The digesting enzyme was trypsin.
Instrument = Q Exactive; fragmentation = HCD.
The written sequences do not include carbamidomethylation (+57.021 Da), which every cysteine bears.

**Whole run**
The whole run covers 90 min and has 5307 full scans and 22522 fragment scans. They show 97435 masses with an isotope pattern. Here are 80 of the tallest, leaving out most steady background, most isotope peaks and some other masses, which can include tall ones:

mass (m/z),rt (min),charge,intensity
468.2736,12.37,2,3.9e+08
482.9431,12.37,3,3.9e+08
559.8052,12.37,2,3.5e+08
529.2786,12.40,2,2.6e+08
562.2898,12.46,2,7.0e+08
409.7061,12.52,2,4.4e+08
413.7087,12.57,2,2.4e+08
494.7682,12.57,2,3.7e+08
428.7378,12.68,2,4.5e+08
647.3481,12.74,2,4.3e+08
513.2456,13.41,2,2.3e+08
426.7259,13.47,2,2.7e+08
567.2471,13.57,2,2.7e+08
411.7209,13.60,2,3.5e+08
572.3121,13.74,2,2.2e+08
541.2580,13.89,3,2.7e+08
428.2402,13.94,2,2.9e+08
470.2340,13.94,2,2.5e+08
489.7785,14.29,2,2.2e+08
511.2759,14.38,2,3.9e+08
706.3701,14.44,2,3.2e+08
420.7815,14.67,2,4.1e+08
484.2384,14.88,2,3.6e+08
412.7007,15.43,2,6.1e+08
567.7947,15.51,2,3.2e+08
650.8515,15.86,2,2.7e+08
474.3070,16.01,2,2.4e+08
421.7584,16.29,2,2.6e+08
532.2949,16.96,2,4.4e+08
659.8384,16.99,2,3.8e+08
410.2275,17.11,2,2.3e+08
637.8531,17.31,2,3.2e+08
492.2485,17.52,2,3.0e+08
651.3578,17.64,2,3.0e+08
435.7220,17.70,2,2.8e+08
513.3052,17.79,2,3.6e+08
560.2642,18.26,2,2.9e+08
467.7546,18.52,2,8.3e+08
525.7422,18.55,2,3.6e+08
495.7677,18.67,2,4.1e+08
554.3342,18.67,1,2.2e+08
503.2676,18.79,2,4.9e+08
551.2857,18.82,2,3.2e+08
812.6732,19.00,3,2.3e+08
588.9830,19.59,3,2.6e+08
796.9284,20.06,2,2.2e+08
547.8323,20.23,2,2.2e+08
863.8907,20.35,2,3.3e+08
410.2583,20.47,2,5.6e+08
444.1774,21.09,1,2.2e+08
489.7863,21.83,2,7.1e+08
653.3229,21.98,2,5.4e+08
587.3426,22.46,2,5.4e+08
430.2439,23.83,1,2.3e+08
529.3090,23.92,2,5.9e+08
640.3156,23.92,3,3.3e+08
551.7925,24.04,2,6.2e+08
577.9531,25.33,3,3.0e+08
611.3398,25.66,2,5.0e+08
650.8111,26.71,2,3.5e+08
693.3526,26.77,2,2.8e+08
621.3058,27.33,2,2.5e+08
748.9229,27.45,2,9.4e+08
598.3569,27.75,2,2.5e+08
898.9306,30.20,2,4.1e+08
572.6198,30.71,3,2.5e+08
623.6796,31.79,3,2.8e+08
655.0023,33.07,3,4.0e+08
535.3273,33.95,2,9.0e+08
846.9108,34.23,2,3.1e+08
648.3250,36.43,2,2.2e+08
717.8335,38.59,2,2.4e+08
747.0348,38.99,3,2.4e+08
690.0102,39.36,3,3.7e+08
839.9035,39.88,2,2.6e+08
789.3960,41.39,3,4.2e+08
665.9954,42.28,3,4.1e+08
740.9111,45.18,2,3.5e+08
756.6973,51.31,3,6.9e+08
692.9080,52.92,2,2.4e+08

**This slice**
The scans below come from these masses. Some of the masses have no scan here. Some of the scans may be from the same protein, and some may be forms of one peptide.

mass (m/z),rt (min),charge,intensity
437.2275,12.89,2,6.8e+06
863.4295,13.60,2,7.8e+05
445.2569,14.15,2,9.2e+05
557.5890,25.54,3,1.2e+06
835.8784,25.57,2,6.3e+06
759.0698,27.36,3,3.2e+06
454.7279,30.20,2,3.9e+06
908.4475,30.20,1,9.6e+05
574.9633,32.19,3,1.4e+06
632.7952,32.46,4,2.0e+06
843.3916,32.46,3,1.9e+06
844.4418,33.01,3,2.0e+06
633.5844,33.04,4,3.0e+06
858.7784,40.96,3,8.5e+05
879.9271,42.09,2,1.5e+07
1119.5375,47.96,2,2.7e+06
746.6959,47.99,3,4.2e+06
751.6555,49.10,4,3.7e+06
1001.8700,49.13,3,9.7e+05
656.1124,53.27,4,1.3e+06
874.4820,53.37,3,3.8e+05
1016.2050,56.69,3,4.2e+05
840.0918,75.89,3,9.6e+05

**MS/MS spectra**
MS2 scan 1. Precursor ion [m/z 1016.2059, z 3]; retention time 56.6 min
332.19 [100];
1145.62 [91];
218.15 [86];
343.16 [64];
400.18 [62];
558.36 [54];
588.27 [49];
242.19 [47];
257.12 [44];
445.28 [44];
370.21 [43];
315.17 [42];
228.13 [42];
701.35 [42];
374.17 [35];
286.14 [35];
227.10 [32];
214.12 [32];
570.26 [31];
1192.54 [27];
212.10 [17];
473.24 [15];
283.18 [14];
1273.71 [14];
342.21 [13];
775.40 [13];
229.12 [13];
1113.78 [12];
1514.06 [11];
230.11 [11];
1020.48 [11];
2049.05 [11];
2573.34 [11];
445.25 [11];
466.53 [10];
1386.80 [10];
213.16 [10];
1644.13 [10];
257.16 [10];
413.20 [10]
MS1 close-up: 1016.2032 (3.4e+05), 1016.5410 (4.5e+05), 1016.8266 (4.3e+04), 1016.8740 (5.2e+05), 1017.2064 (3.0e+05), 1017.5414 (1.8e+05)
Best match: [+43.0058]-ELGGMKDVDGFLVGGAALKPEFVDIINAK [toss-up, 40%]
Ion assignments:
213.16: int LV
214.12: int VGG
218.15: y2
227.10: int PE
228.13: int IN
229.12: int DI
242.19: int LK
257.12: int GGAA
286.14: b2
315.17: a3
332.19: y3
343.16: b3
374.17: int PEF
400.18: b4
445.28: y4
473.24: int PEFV
558.36: y5
588.27: int PEFVD
701.35: int PEFVDI
1145.62: y10
1192.54: b11
1273.71: y11
1386.80: y12

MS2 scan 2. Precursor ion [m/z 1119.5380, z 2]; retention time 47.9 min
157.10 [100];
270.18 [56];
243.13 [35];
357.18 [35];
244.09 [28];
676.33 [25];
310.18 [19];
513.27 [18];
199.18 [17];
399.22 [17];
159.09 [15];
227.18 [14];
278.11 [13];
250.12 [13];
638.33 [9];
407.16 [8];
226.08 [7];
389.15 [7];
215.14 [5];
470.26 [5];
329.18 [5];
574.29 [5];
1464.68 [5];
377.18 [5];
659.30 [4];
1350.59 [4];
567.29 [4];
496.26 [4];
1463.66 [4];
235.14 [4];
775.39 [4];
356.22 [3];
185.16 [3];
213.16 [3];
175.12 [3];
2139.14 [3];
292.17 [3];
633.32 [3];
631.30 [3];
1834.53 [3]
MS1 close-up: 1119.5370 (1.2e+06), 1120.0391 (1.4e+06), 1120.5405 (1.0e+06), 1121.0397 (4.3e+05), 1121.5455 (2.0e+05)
Best match: [+43.0058]-LLENYVIEQCTGHAAWYK [very likely, 90%]
Ion assignments:
157.10: b1
159.09: imm W
185.16: int VI-CO
213.16: int VI
215.14: int LE-CO
226.08: int EN-H2O
243.13: int LE
244.09: int EN
250.12: int NY-CO
270.18: b2
278.11: int NY
292.17: y2-H2O
310.18: y2
357.18: int LEN
377.18: int NYV
389.15: int ENY-H2O
399.22: b3
407.16: int ENY
470.26: int VIEQ
496.26: y3
513.27: b4
567.29: y4
638.33: y5
659.30: b5-NH3
676.33: b5
775.39: b6
1350.59: y11

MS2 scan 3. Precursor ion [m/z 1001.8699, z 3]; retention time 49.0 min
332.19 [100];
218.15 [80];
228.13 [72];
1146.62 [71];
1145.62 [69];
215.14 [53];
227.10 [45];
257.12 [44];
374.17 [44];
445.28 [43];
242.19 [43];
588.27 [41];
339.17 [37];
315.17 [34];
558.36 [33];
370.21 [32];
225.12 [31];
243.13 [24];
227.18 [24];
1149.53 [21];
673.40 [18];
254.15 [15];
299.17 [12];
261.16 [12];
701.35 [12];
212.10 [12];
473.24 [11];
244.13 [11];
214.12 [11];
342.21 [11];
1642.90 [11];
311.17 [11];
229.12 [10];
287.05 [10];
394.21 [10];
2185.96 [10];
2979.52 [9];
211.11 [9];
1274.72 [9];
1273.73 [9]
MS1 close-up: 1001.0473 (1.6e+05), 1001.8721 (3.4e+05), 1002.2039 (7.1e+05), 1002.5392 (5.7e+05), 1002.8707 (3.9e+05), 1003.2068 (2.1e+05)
Best match: ELGGMKDVDGFLVGGAALKPEFVDIINAK [very likely, 90%]
Ion assignments:
214.12: int VGG
215.14: a2
218.15: y2
225.12: b2-H2O
227.10: int PE
227.18: int II
228.13: int IN
229.12: int DI
242.19: int LK
243.13: b2
244.13: int KD
257.12: int GGAA
299.17: int INA
315.17: y3-NH3
332.19: y3
339.17: b4-H2O
374.17: int PEF
445.28: y4
473.24: int PEFV
558.36: y5
588.27: int PEFVD
673.40: y6
701.35: int PEFVDI
1145.62: y10
1146.62: y10 M+1
1149.53: b11
1273.73: y11
1274.72: y11 M+1

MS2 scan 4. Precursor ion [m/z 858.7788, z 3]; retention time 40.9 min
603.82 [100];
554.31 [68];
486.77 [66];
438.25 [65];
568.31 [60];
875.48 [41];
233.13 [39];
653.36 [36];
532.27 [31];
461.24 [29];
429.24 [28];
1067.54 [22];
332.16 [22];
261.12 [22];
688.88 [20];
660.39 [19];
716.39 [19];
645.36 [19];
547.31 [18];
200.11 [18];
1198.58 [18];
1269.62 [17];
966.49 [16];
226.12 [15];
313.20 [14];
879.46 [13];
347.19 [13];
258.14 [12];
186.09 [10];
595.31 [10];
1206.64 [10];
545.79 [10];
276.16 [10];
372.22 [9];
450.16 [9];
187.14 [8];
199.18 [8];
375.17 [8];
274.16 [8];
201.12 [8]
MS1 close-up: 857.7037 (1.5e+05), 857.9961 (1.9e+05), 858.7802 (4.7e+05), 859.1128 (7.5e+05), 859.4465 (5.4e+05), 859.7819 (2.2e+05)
Best match: [+43.0058]-RLPHLTNPYAVAMTSYALANAEK [very likely, 85%]
Ion assignments:
186.09: int AN
200.11: b1
233.13: int PY-CO
258.14: y2-H2O
261.12: int PY
274.16: b4++
276.16: y2
313.20: b2
332.16: int PYA
347.19: y3
372.22: b6-H2O++
375.17: int NPY
429.24: b7-H2O++
438.25: b7++
461.24: y4
486.77: b8++
532.27: y5
547.31: b4
568.31: b9++
595.31: b10-NH3++
603.82: b10++
645.36: y6
653.36: b11++
660.39: b5
688.88: b12++
716.39: y7
875.48: b7
879.46: y8
966.49: y9
1067.54: y10
1198.58: y11
1206.64: b10
1269.62: y12

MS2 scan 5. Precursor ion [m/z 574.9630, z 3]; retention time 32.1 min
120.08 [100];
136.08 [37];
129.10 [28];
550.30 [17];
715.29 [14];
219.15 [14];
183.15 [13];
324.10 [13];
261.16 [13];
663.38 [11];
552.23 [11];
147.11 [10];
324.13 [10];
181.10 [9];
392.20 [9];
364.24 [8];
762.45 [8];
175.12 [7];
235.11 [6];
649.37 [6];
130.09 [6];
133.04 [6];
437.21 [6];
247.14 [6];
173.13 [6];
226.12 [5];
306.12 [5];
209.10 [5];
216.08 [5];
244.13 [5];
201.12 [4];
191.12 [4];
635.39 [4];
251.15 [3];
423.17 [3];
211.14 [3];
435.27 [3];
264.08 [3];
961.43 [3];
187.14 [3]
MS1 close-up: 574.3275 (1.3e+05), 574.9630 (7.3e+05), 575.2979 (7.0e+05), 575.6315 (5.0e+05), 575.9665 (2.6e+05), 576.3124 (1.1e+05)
Best match: ILHADIVFVFCM[+15.9949]NK [near certain, 99%]
Ion assignments:
120.08: imm F
129.10: y1-H2O
130.09: y1-NH3
133.04: imm C(cam)
147.11: y1
209.10: int HA
219.15: int VF-CO
244.13: y2-NH3
247.14: int VF
251.15: int LH
261.16: y2
324.13: int HAD
364.24: b3
435.27: b4
437.21: int LHAD
550.30: b5
635.39: a6
663.38: b6
715.29: y5
762.45: b7
961.43: y7

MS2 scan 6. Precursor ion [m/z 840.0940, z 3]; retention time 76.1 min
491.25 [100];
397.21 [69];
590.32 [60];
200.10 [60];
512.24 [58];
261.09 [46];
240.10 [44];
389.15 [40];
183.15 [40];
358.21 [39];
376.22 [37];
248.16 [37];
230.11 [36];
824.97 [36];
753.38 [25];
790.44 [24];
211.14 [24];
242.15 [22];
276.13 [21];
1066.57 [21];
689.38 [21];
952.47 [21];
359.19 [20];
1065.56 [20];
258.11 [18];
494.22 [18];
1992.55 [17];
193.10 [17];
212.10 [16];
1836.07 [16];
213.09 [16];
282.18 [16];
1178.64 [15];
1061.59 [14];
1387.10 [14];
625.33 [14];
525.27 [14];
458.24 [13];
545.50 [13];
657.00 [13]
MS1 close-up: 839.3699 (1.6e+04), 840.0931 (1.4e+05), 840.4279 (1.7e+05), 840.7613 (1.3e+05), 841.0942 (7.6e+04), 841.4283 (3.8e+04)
Best match: PLADDLQAQMEQLFQTVVDQTK [near certain, 99%]
Ion assignments:
183.15: a2
200.10: int QA
211.14: b2
212.10: int QT-H2O
230.11: int QT
240.10: int EQ-H2O
242.15: int LQ
248.16: y2
258.11: int EQ
261.09: int ME
276.13: int FQ
282.18: b3
358.21: y3-H2O
359.19: y3-NH3
376.22: y3
389.15: int QME
397.21: b4
491.25: y4
494.22: b5-H2O
512.24: b5
590.32: y5
625.33: b6
689.38: y6
753.38: b7
790.44: y7
952.47: b9
1065.56: y9
1066.57: y9 M+1
1178.64: y10

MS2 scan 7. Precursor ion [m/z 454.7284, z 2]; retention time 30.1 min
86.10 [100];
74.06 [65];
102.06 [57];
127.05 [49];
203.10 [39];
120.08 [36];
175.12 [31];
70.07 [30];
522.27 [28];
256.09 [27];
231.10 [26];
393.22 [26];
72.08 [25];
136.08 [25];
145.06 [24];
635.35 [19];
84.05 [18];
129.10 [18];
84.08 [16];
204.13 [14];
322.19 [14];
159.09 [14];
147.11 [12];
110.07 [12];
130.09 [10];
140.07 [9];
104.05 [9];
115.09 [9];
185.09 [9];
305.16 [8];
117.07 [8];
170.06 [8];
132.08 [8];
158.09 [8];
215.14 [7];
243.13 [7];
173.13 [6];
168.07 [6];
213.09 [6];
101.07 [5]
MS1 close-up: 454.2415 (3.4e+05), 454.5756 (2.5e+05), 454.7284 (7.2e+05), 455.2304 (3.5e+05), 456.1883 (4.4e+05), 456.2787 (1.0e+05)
Best match: [+43.0058]-TELEAFR [very likely, 90%]
Ion assignments:
74.06: imm T
84.05: imm E-H2O
86.10: imm L/I
102.06: imm E
117.07: a1
120.08: imm F
145.06: b1
158.09: y1-NH3
175.12: y1
256.09: b2-H2O
305.16: y2-NH3
322.19: y2
393.22: y3
522.27: y4
635.35: y5

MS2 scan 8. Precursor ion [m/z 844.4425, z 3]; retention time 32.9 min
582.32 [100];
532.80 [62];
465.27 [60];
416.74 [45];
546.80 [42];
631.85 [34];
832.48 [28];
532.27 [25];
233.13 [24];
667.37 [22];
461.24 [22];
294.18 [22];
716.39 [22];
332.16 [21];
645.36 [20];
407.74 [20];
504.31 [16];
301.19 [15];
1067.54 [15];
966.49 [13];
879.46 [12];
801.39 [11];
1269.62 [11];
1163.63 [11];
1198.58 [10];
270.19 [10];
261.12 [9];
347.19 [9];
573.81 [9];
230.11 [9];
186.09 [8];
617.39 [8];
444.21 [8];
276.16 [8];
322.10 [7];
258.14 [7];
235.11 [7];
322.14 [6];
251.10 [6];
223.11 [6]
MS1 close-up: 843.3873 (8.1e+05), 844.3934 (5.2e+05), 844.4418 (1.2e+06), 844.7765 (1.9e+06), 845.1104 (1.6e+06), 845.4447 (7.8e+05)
Against scan 4, the neutral mass is about 43.01 Da lighter. Recurring here: scan 4's y5, y6, y7, y8, y9, y10, y11 and y12. Moved by the same mass, divided by the ion's charge: scan 4's b2 to 270.19, b4 to 504.31, b5 to 617.39, b7 to 832.48, b7++ to 416.74.
Best match: RLPHLTNPYAVAMTSYALANAEK [near certain, 99%]
Ion assignments:
186.09: int AN
223.11: int SY-CO
233.13: int PY-CO
235.11: int YA
251.10: int SY
258.14: y2-H2O
261.12: int PY
270.19: b2
276.16: y2
322.14: int SYA
332.16: int PYA
347.19: y3
407.74: b7-H2O++
416.74: b7++
444.21: y4-NH3
461.24: y4
465.27: b8++
504.31: b4
532.27: y5
546.80: b9++
573.81: b10-NH3++
582.32: b10++
617.39: b5
631.85: b11++
645.36: y6
667.37: b12++
716.39: y7
832.48: b7
879.46: y8
966.49: y9
1067.54: y10
1163.63: b10
1198.58: y11
1269.62: y12

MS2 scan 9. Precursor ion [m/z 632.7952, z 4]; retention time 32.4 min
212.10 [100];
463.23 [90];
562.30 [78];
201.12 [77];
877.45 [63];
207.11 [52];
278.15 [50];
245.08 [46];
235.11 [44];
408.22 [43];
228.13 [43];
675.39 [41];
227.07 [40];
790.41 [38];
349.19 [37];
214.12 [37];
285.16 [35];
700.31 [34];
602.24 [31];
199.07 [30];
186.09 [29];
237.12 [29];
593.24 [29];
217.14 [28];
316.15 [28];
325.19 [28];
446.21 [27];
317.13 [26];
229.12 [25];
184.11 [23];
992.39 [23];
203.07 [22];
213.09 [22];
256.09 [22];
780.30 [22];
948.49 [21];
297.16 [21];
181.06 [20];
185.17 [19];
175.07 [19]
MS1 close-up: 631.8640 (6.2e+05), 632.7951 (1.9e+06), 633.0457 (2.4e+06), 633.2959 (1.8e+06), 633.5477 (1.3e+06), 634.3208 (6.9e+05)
Best match: EDFGGHHPDPNLTYASDLVNAMK [near certain, 99%]
Ion assignments:
175.07: int SD-CO
184.11: int PN-CO
186.09: int NA
201.12: int DL-CO
203.07: int SD
207.11: int YA-CO
212.10: int PN
213.09: int PD
214.12: int VN
227.07: b2-H2O
228.13: int NL
229.12: int DL
235.11: int YA
245.08: b2
278.15: y2
285.16: int VNA
316.15: int SDL
317.13: int NAM
325.19: int PNL
349.19: y3
446.21: y4-NH3
463.23: y4
562.30: y5
593.24: b11-H2O++
602.24: b11++
675.39: y6
700.31: b13-H2O++
780.30: b7
790.41: y7
877.45: y8
948.49: y9
992.39: b9

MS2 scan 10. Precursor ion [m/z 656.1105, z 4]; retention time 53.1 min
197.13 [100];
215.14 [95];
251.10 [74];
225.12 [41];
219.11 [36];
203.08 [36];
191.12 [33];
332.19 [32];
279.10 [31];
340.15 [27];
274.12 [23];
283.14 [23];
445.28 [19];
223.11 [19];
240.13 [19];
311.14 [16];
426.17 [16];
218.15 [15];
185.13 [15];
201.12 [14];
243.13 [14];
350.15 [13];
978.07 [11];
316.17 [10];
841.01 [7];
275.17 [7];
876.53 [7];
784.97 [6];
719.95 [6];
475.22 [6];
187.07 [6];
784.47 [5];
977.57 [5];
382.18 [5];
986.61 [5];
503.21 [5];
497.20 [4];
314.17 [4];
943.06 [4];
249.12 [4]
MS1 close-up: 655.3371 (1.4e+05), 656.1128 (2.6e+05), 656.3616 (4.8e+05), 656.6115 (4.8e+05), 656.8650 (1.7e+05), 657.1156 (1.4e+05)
Best match: ELDYFAMALEKPARPFLAILGGAK [very likely, 90%]
Ion assignments:
201.12: y2-NH3
215.14: a2
218.15: y2
225.12: b2-H2O
243.13: b2
274.12: int AMA
275.17: y3
314.17: int ALE
316.17: int MAL
332.19: y4
340.15: b3-H2O
350.15: int FAM
382.18: int YFA
426.17: int DYF
445.28: y5
497.20: int DYFA
503.21: b4-H2O
719.95: y14++
784.47: y15++
784.97: y15++ M+1
841.01: y16++
876.53: y17++
977.57: y19++
978.07: y19++ M+1
986.61: y10

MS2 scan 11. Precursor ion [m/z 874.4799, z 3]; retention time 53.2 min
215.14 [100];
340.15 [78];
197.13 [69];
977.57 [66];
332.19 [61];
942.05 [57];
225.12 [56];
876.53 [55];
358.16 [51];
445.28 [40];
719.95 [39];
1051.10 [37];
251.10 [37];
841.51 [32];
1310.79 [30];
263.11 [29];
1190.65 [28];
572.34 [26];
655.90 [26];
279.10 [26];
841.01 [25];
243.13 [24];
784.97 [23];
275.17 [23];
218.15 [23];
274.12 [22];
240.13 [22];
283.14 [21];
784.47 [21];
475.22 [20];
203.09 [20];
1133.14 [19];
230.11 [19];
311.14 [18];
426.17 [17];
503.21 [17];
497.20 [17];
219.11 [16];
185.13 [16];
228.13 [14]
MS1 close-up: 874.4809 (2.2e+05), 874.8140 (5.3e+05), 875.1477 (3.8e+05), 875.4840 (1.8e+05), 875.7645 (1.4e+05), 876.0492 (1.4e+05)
Same neutral mass as scan 10, at another charge and at about the same time. Shared peaks include scan 10's y3, y4, y5, y14++, y15++, y16++, y17++ and y19++.
Best match: ELDYFAMALEKPARPFLAILGGAK [near certain, 99%]
Ion assignments:
185.13: int AL
203.09: int AM
215.14: a2
218.15: y2
219.11: int FA
225.12: b2-H2O
228.13: int LGG
243.13: b2
251.10: int DY-CO
274.12: int AMA
275.17: y3
279.10: int DY
283.14: int YF-CO
311.14: int YF
332.19: y4
340.15: b3-H2O
358.16: b3
426.17: int DYF
445.28: y5
497.20: int DYFA
503.21: b4-H2O
655.90: y13++
719.95: y14++
784.47: y15++
784.97: y15++ M+1
841.01: y16++
841.51: y16++ M+1
876.53: y17++
942.05: y18++
977.57: y19++
1051.10: y20++
1310.79: y13

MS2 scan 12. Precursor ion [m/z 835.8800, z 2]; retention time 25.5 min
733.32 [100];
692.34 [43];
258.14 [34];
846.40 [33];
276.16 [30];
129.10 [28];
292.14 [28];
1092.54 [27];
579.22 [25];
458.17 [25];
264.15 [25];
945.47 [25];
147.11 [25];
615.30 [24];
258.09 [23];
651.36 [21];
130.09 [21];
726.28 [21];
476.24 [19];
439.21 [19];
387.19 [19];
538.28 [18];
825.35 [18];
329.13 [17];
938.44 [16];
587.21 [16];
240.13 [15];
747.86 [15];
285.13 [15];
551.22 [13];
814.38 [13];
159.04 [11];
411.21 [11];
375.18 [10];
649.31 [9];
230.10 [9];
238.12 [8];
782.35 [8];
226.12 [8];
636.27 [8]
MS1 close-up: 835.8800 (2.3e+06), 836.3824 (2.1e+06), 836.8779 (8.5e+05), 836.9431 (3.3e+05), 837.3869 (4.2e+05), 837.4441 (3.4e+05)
Best match: [+43.0058]-DEPGHFVLPCAEEK [very likely, 90%]
Ion assignments:
129.10: y1-H2O
130.09: y1-NH3
147.11: y1
159.04: b1
230.10: int PC-CO
258.09: int PC
258.14: y2-H2O
276.16: y2
285.13: int HF
292.14: int PGH
329.13: int PCA
387.19: y3-H2O
439.21: int PGHF
458.17: int PCAE
476.24: y4
538.28: int PGHFV
551.22: a5
579.22: b5
587.21: int PCAEE
615.30: y10++
636.27: y5
651.36: int PGHFVL
692.34: y12++
726.28: b6
733.32: y6
747.86: y13-H2O++
825.35: b7
846.40: y7
938.44: b8
945.47: y8
1092.54: y9

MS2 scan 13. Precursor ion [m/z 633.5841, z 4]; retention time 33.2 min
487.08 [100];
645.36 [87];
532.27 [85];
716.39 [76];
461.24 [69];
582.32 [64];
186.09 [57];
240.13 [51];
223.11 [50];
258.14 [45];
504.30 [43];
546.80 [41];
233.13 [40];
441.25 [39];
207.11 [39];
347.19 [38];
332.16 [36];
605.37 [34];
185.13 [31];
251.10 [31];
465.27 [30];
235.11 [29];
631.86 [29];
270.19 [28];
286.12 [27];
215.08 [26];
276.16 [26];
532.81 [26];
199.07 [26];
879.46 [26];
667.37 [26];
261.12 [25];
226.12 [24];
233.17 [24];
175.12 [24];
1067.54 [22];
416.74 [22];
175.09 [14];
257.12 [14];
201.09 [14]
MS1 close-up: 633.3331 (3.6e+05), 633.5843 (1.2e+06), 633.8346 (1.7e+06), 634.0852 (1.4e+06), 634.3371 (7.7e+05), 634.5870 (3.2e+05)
Same neutral mass as scan 8, at another charge and at about the same time. Shared peaks include scan 8's y2, y3, y4, y5, y6, y7, y8 and y10.
Best match: RLPHLTNPYAVAMTSYALANAEK [near certain, 99%]
Ion assignments:
175.12: b3-H2O++
185.13: int AL
186.09: int AN
201.09: int AE
207.11: int YA-CO
223.11: int SY-CO
233.13: int PY-CO
235.11: int YA
251.10: int SY
257.12: int ANA
258.14: y2-H2O
261.12: int PY
270.19: b2
276.16: y2
332.16: int PYA
347.19: y3
416.74: b7++
461.24: y4
465.27: b8++
504.30: b4
532.27: y5
546.80: b9++
582.32: b10++
631.86: b11++
645.36: y6
667.37: b12++
716.39: y7
879.46: y8
1067.54: y10

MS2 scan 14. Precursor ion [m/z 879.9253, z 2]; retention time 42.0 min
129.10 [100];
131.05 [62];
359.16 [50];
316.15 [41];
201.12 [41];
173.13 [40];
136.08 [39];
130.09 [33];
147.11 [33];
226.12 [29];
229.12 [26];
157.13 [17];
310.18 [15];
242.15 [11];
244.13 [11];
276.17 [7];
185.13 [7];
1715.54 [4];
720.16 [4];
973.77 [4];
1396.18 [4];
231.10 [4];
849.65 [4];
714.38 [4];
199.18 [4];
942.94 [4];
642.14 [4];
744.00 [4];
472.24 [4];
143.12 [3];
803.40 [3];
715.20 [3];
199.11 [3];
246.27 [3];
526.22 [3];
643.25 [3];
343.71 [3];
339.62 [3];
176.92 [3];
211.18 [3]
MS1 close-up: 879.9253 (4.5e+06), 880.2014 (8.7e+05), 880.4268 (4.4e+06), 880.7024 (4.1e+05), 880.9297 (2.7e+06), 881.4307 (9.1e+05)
Best match: [+43.0058]-SIDLLDDTEFKEYK [very likely, 90%]
Ion assignments:
129.10: y1-H2O
130.09: y1-NH3
131.05: b1
136.08: imm Y
147.11: y1
201.12: int ID-CO
226.12: b2-H2O
229.12: int ID
231.10: int TE
244.13: b2
276.17: int FK
310.18: y2
359.16: b3
472.24: b4
714.38: y5

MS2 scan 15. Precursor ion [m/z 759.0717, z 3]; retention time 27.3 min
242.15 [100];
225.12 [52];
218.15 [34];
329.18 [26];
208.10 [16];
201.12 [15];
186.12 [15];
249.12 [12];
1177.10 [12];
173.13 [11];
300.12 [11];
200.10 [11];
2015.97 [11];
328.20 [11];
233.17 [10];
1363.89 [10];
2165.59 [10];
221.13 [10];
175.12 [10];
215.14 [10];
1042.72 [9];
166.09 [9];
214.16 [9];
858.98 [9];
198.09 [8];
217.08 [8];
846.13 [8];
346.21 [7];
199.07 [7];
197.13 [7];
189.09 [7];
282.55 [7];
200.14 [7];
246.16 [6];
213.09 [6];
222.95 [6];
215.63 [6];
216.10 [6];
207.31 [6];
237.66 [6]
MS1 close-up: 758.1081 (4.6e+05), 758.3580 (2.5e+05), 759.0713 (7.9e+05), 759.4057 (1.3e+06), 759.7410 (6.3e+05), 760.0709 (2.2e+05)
Best match: IQSETFLEDGKAQLQQIQAK [very likely, 90%]
Ion assignments:
186.12: int GK
189.09: int SE-CO
198.09: int QS-H2O
199.07: int SE-H2O
200.10: int AQ
200.14: y2-H2O
201.12: y2-NH3
214.16: a2
216.10: int QS
217.08: int SE
218.15: y2
221.13: int TF-CO
225.12: b2-NH3
242.15: b2
249.12: int TF
328.20: y3-H2O
329.18: b3
346.21: y3
858.98: y15++

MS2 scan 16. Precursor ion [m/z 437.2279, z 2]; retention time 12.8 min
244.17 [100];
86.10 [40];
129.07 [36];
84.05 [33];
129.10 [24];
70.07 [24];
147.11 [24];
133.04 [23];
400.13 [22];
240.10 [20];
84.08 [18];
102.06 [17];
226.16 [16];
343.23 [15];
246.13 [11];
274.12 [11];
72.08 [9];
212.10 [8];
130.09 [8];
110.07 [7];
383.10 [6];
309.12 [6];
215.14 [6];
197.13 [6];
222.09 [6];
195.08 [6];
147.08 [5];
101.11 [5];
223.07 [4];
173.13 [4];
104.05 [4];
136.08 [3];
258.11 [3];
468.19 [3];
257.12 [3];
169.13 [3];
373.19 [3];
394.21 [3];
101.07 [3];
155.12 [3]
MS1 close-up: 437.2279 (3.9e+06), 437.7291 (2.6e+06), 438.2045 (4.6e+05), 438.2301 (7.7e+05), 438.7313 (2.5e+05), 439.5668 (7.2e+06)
Best match: EQCIVPK [likely, 70%]
Ion assignments:
70.07: imm P
72.08: imm V
84.05: imm E-H2O
84.08: imm K-NH3
86.10: imm L/I
101.07: imm Q
101.11: imm K
102.06: a1
129.10: y1-H2O
130.09: y1-NH3
133.04: imm C(cam)
147.11: y1
169.13: int VP-CO
197.13: int VP
226.16: y2-H2O
240.10: b2-H2O
244.17: y2
246.13: int CI-CO
258.11: b2
274.12: int CI
343.23: y3
373.19: int CIV
400.13: b3-H2O

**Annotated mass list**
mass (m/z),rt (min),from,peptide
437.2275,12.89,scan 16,EQCIVPK (uncertain)
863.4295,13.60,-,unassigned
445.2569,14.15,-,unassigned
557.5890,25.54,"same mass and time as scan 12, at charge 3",[+43.0058]-DEPGHFVLPCAEEK
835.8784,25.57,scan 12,[+43.0058]-DEPGHFVLPCAEEK
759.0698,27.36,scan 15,IQSETFLEDGKAQLQQIQAK
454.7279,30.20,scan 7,[+43.0058]-TELEAFR
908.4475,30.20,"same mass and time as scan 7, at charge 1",[+43.0058]-TELEAFR
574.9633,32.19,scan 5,ILHADIVFVFCM[+15.9949]NK
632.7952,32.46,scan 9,EDFGGHHPDPNLTYASDLVNAMK
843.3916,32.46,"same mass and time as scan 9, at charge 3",EDFGGHHPDPNLTYASDLVNAMK
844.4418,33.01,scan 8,RLPHLTNPYAVAMTSYALANAEK
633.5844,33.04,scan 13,RLPHLTNPYAVAMTSYALANAEK
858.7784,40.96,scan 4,[+43.0058]-RLPHLTNPYAVAMTSYALANAEK
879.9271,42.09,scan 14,[+43.0058]-SIDLLDDTEFKEYK
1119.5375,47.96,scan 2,[+43.0058]-LLENYVIEQCTGHAAWYK
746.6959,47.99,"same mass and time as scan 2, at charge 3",[+43.0058]-LLENYVIEQCTGHAAWYK
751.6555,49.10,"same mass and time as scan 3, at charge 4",ELGGMKDVDGFLVGGAALKPEFVDIINAK
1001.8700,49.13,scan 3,ELGGMKDVDGFLVGGAALKPEFVDIINAK
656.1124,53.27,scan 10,ELDYFAMALEKPARPFLAILGGAK
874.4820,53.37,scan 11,ELDYFAMALEKPARPFLAILGGAK
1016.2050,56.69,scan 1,[+43.0058]-ELGGMKDVDGFLVGGAALKPEFVDIINAK (only a guess)
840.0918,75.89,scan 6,PLADDLQAQMEQLFQTVVDQTK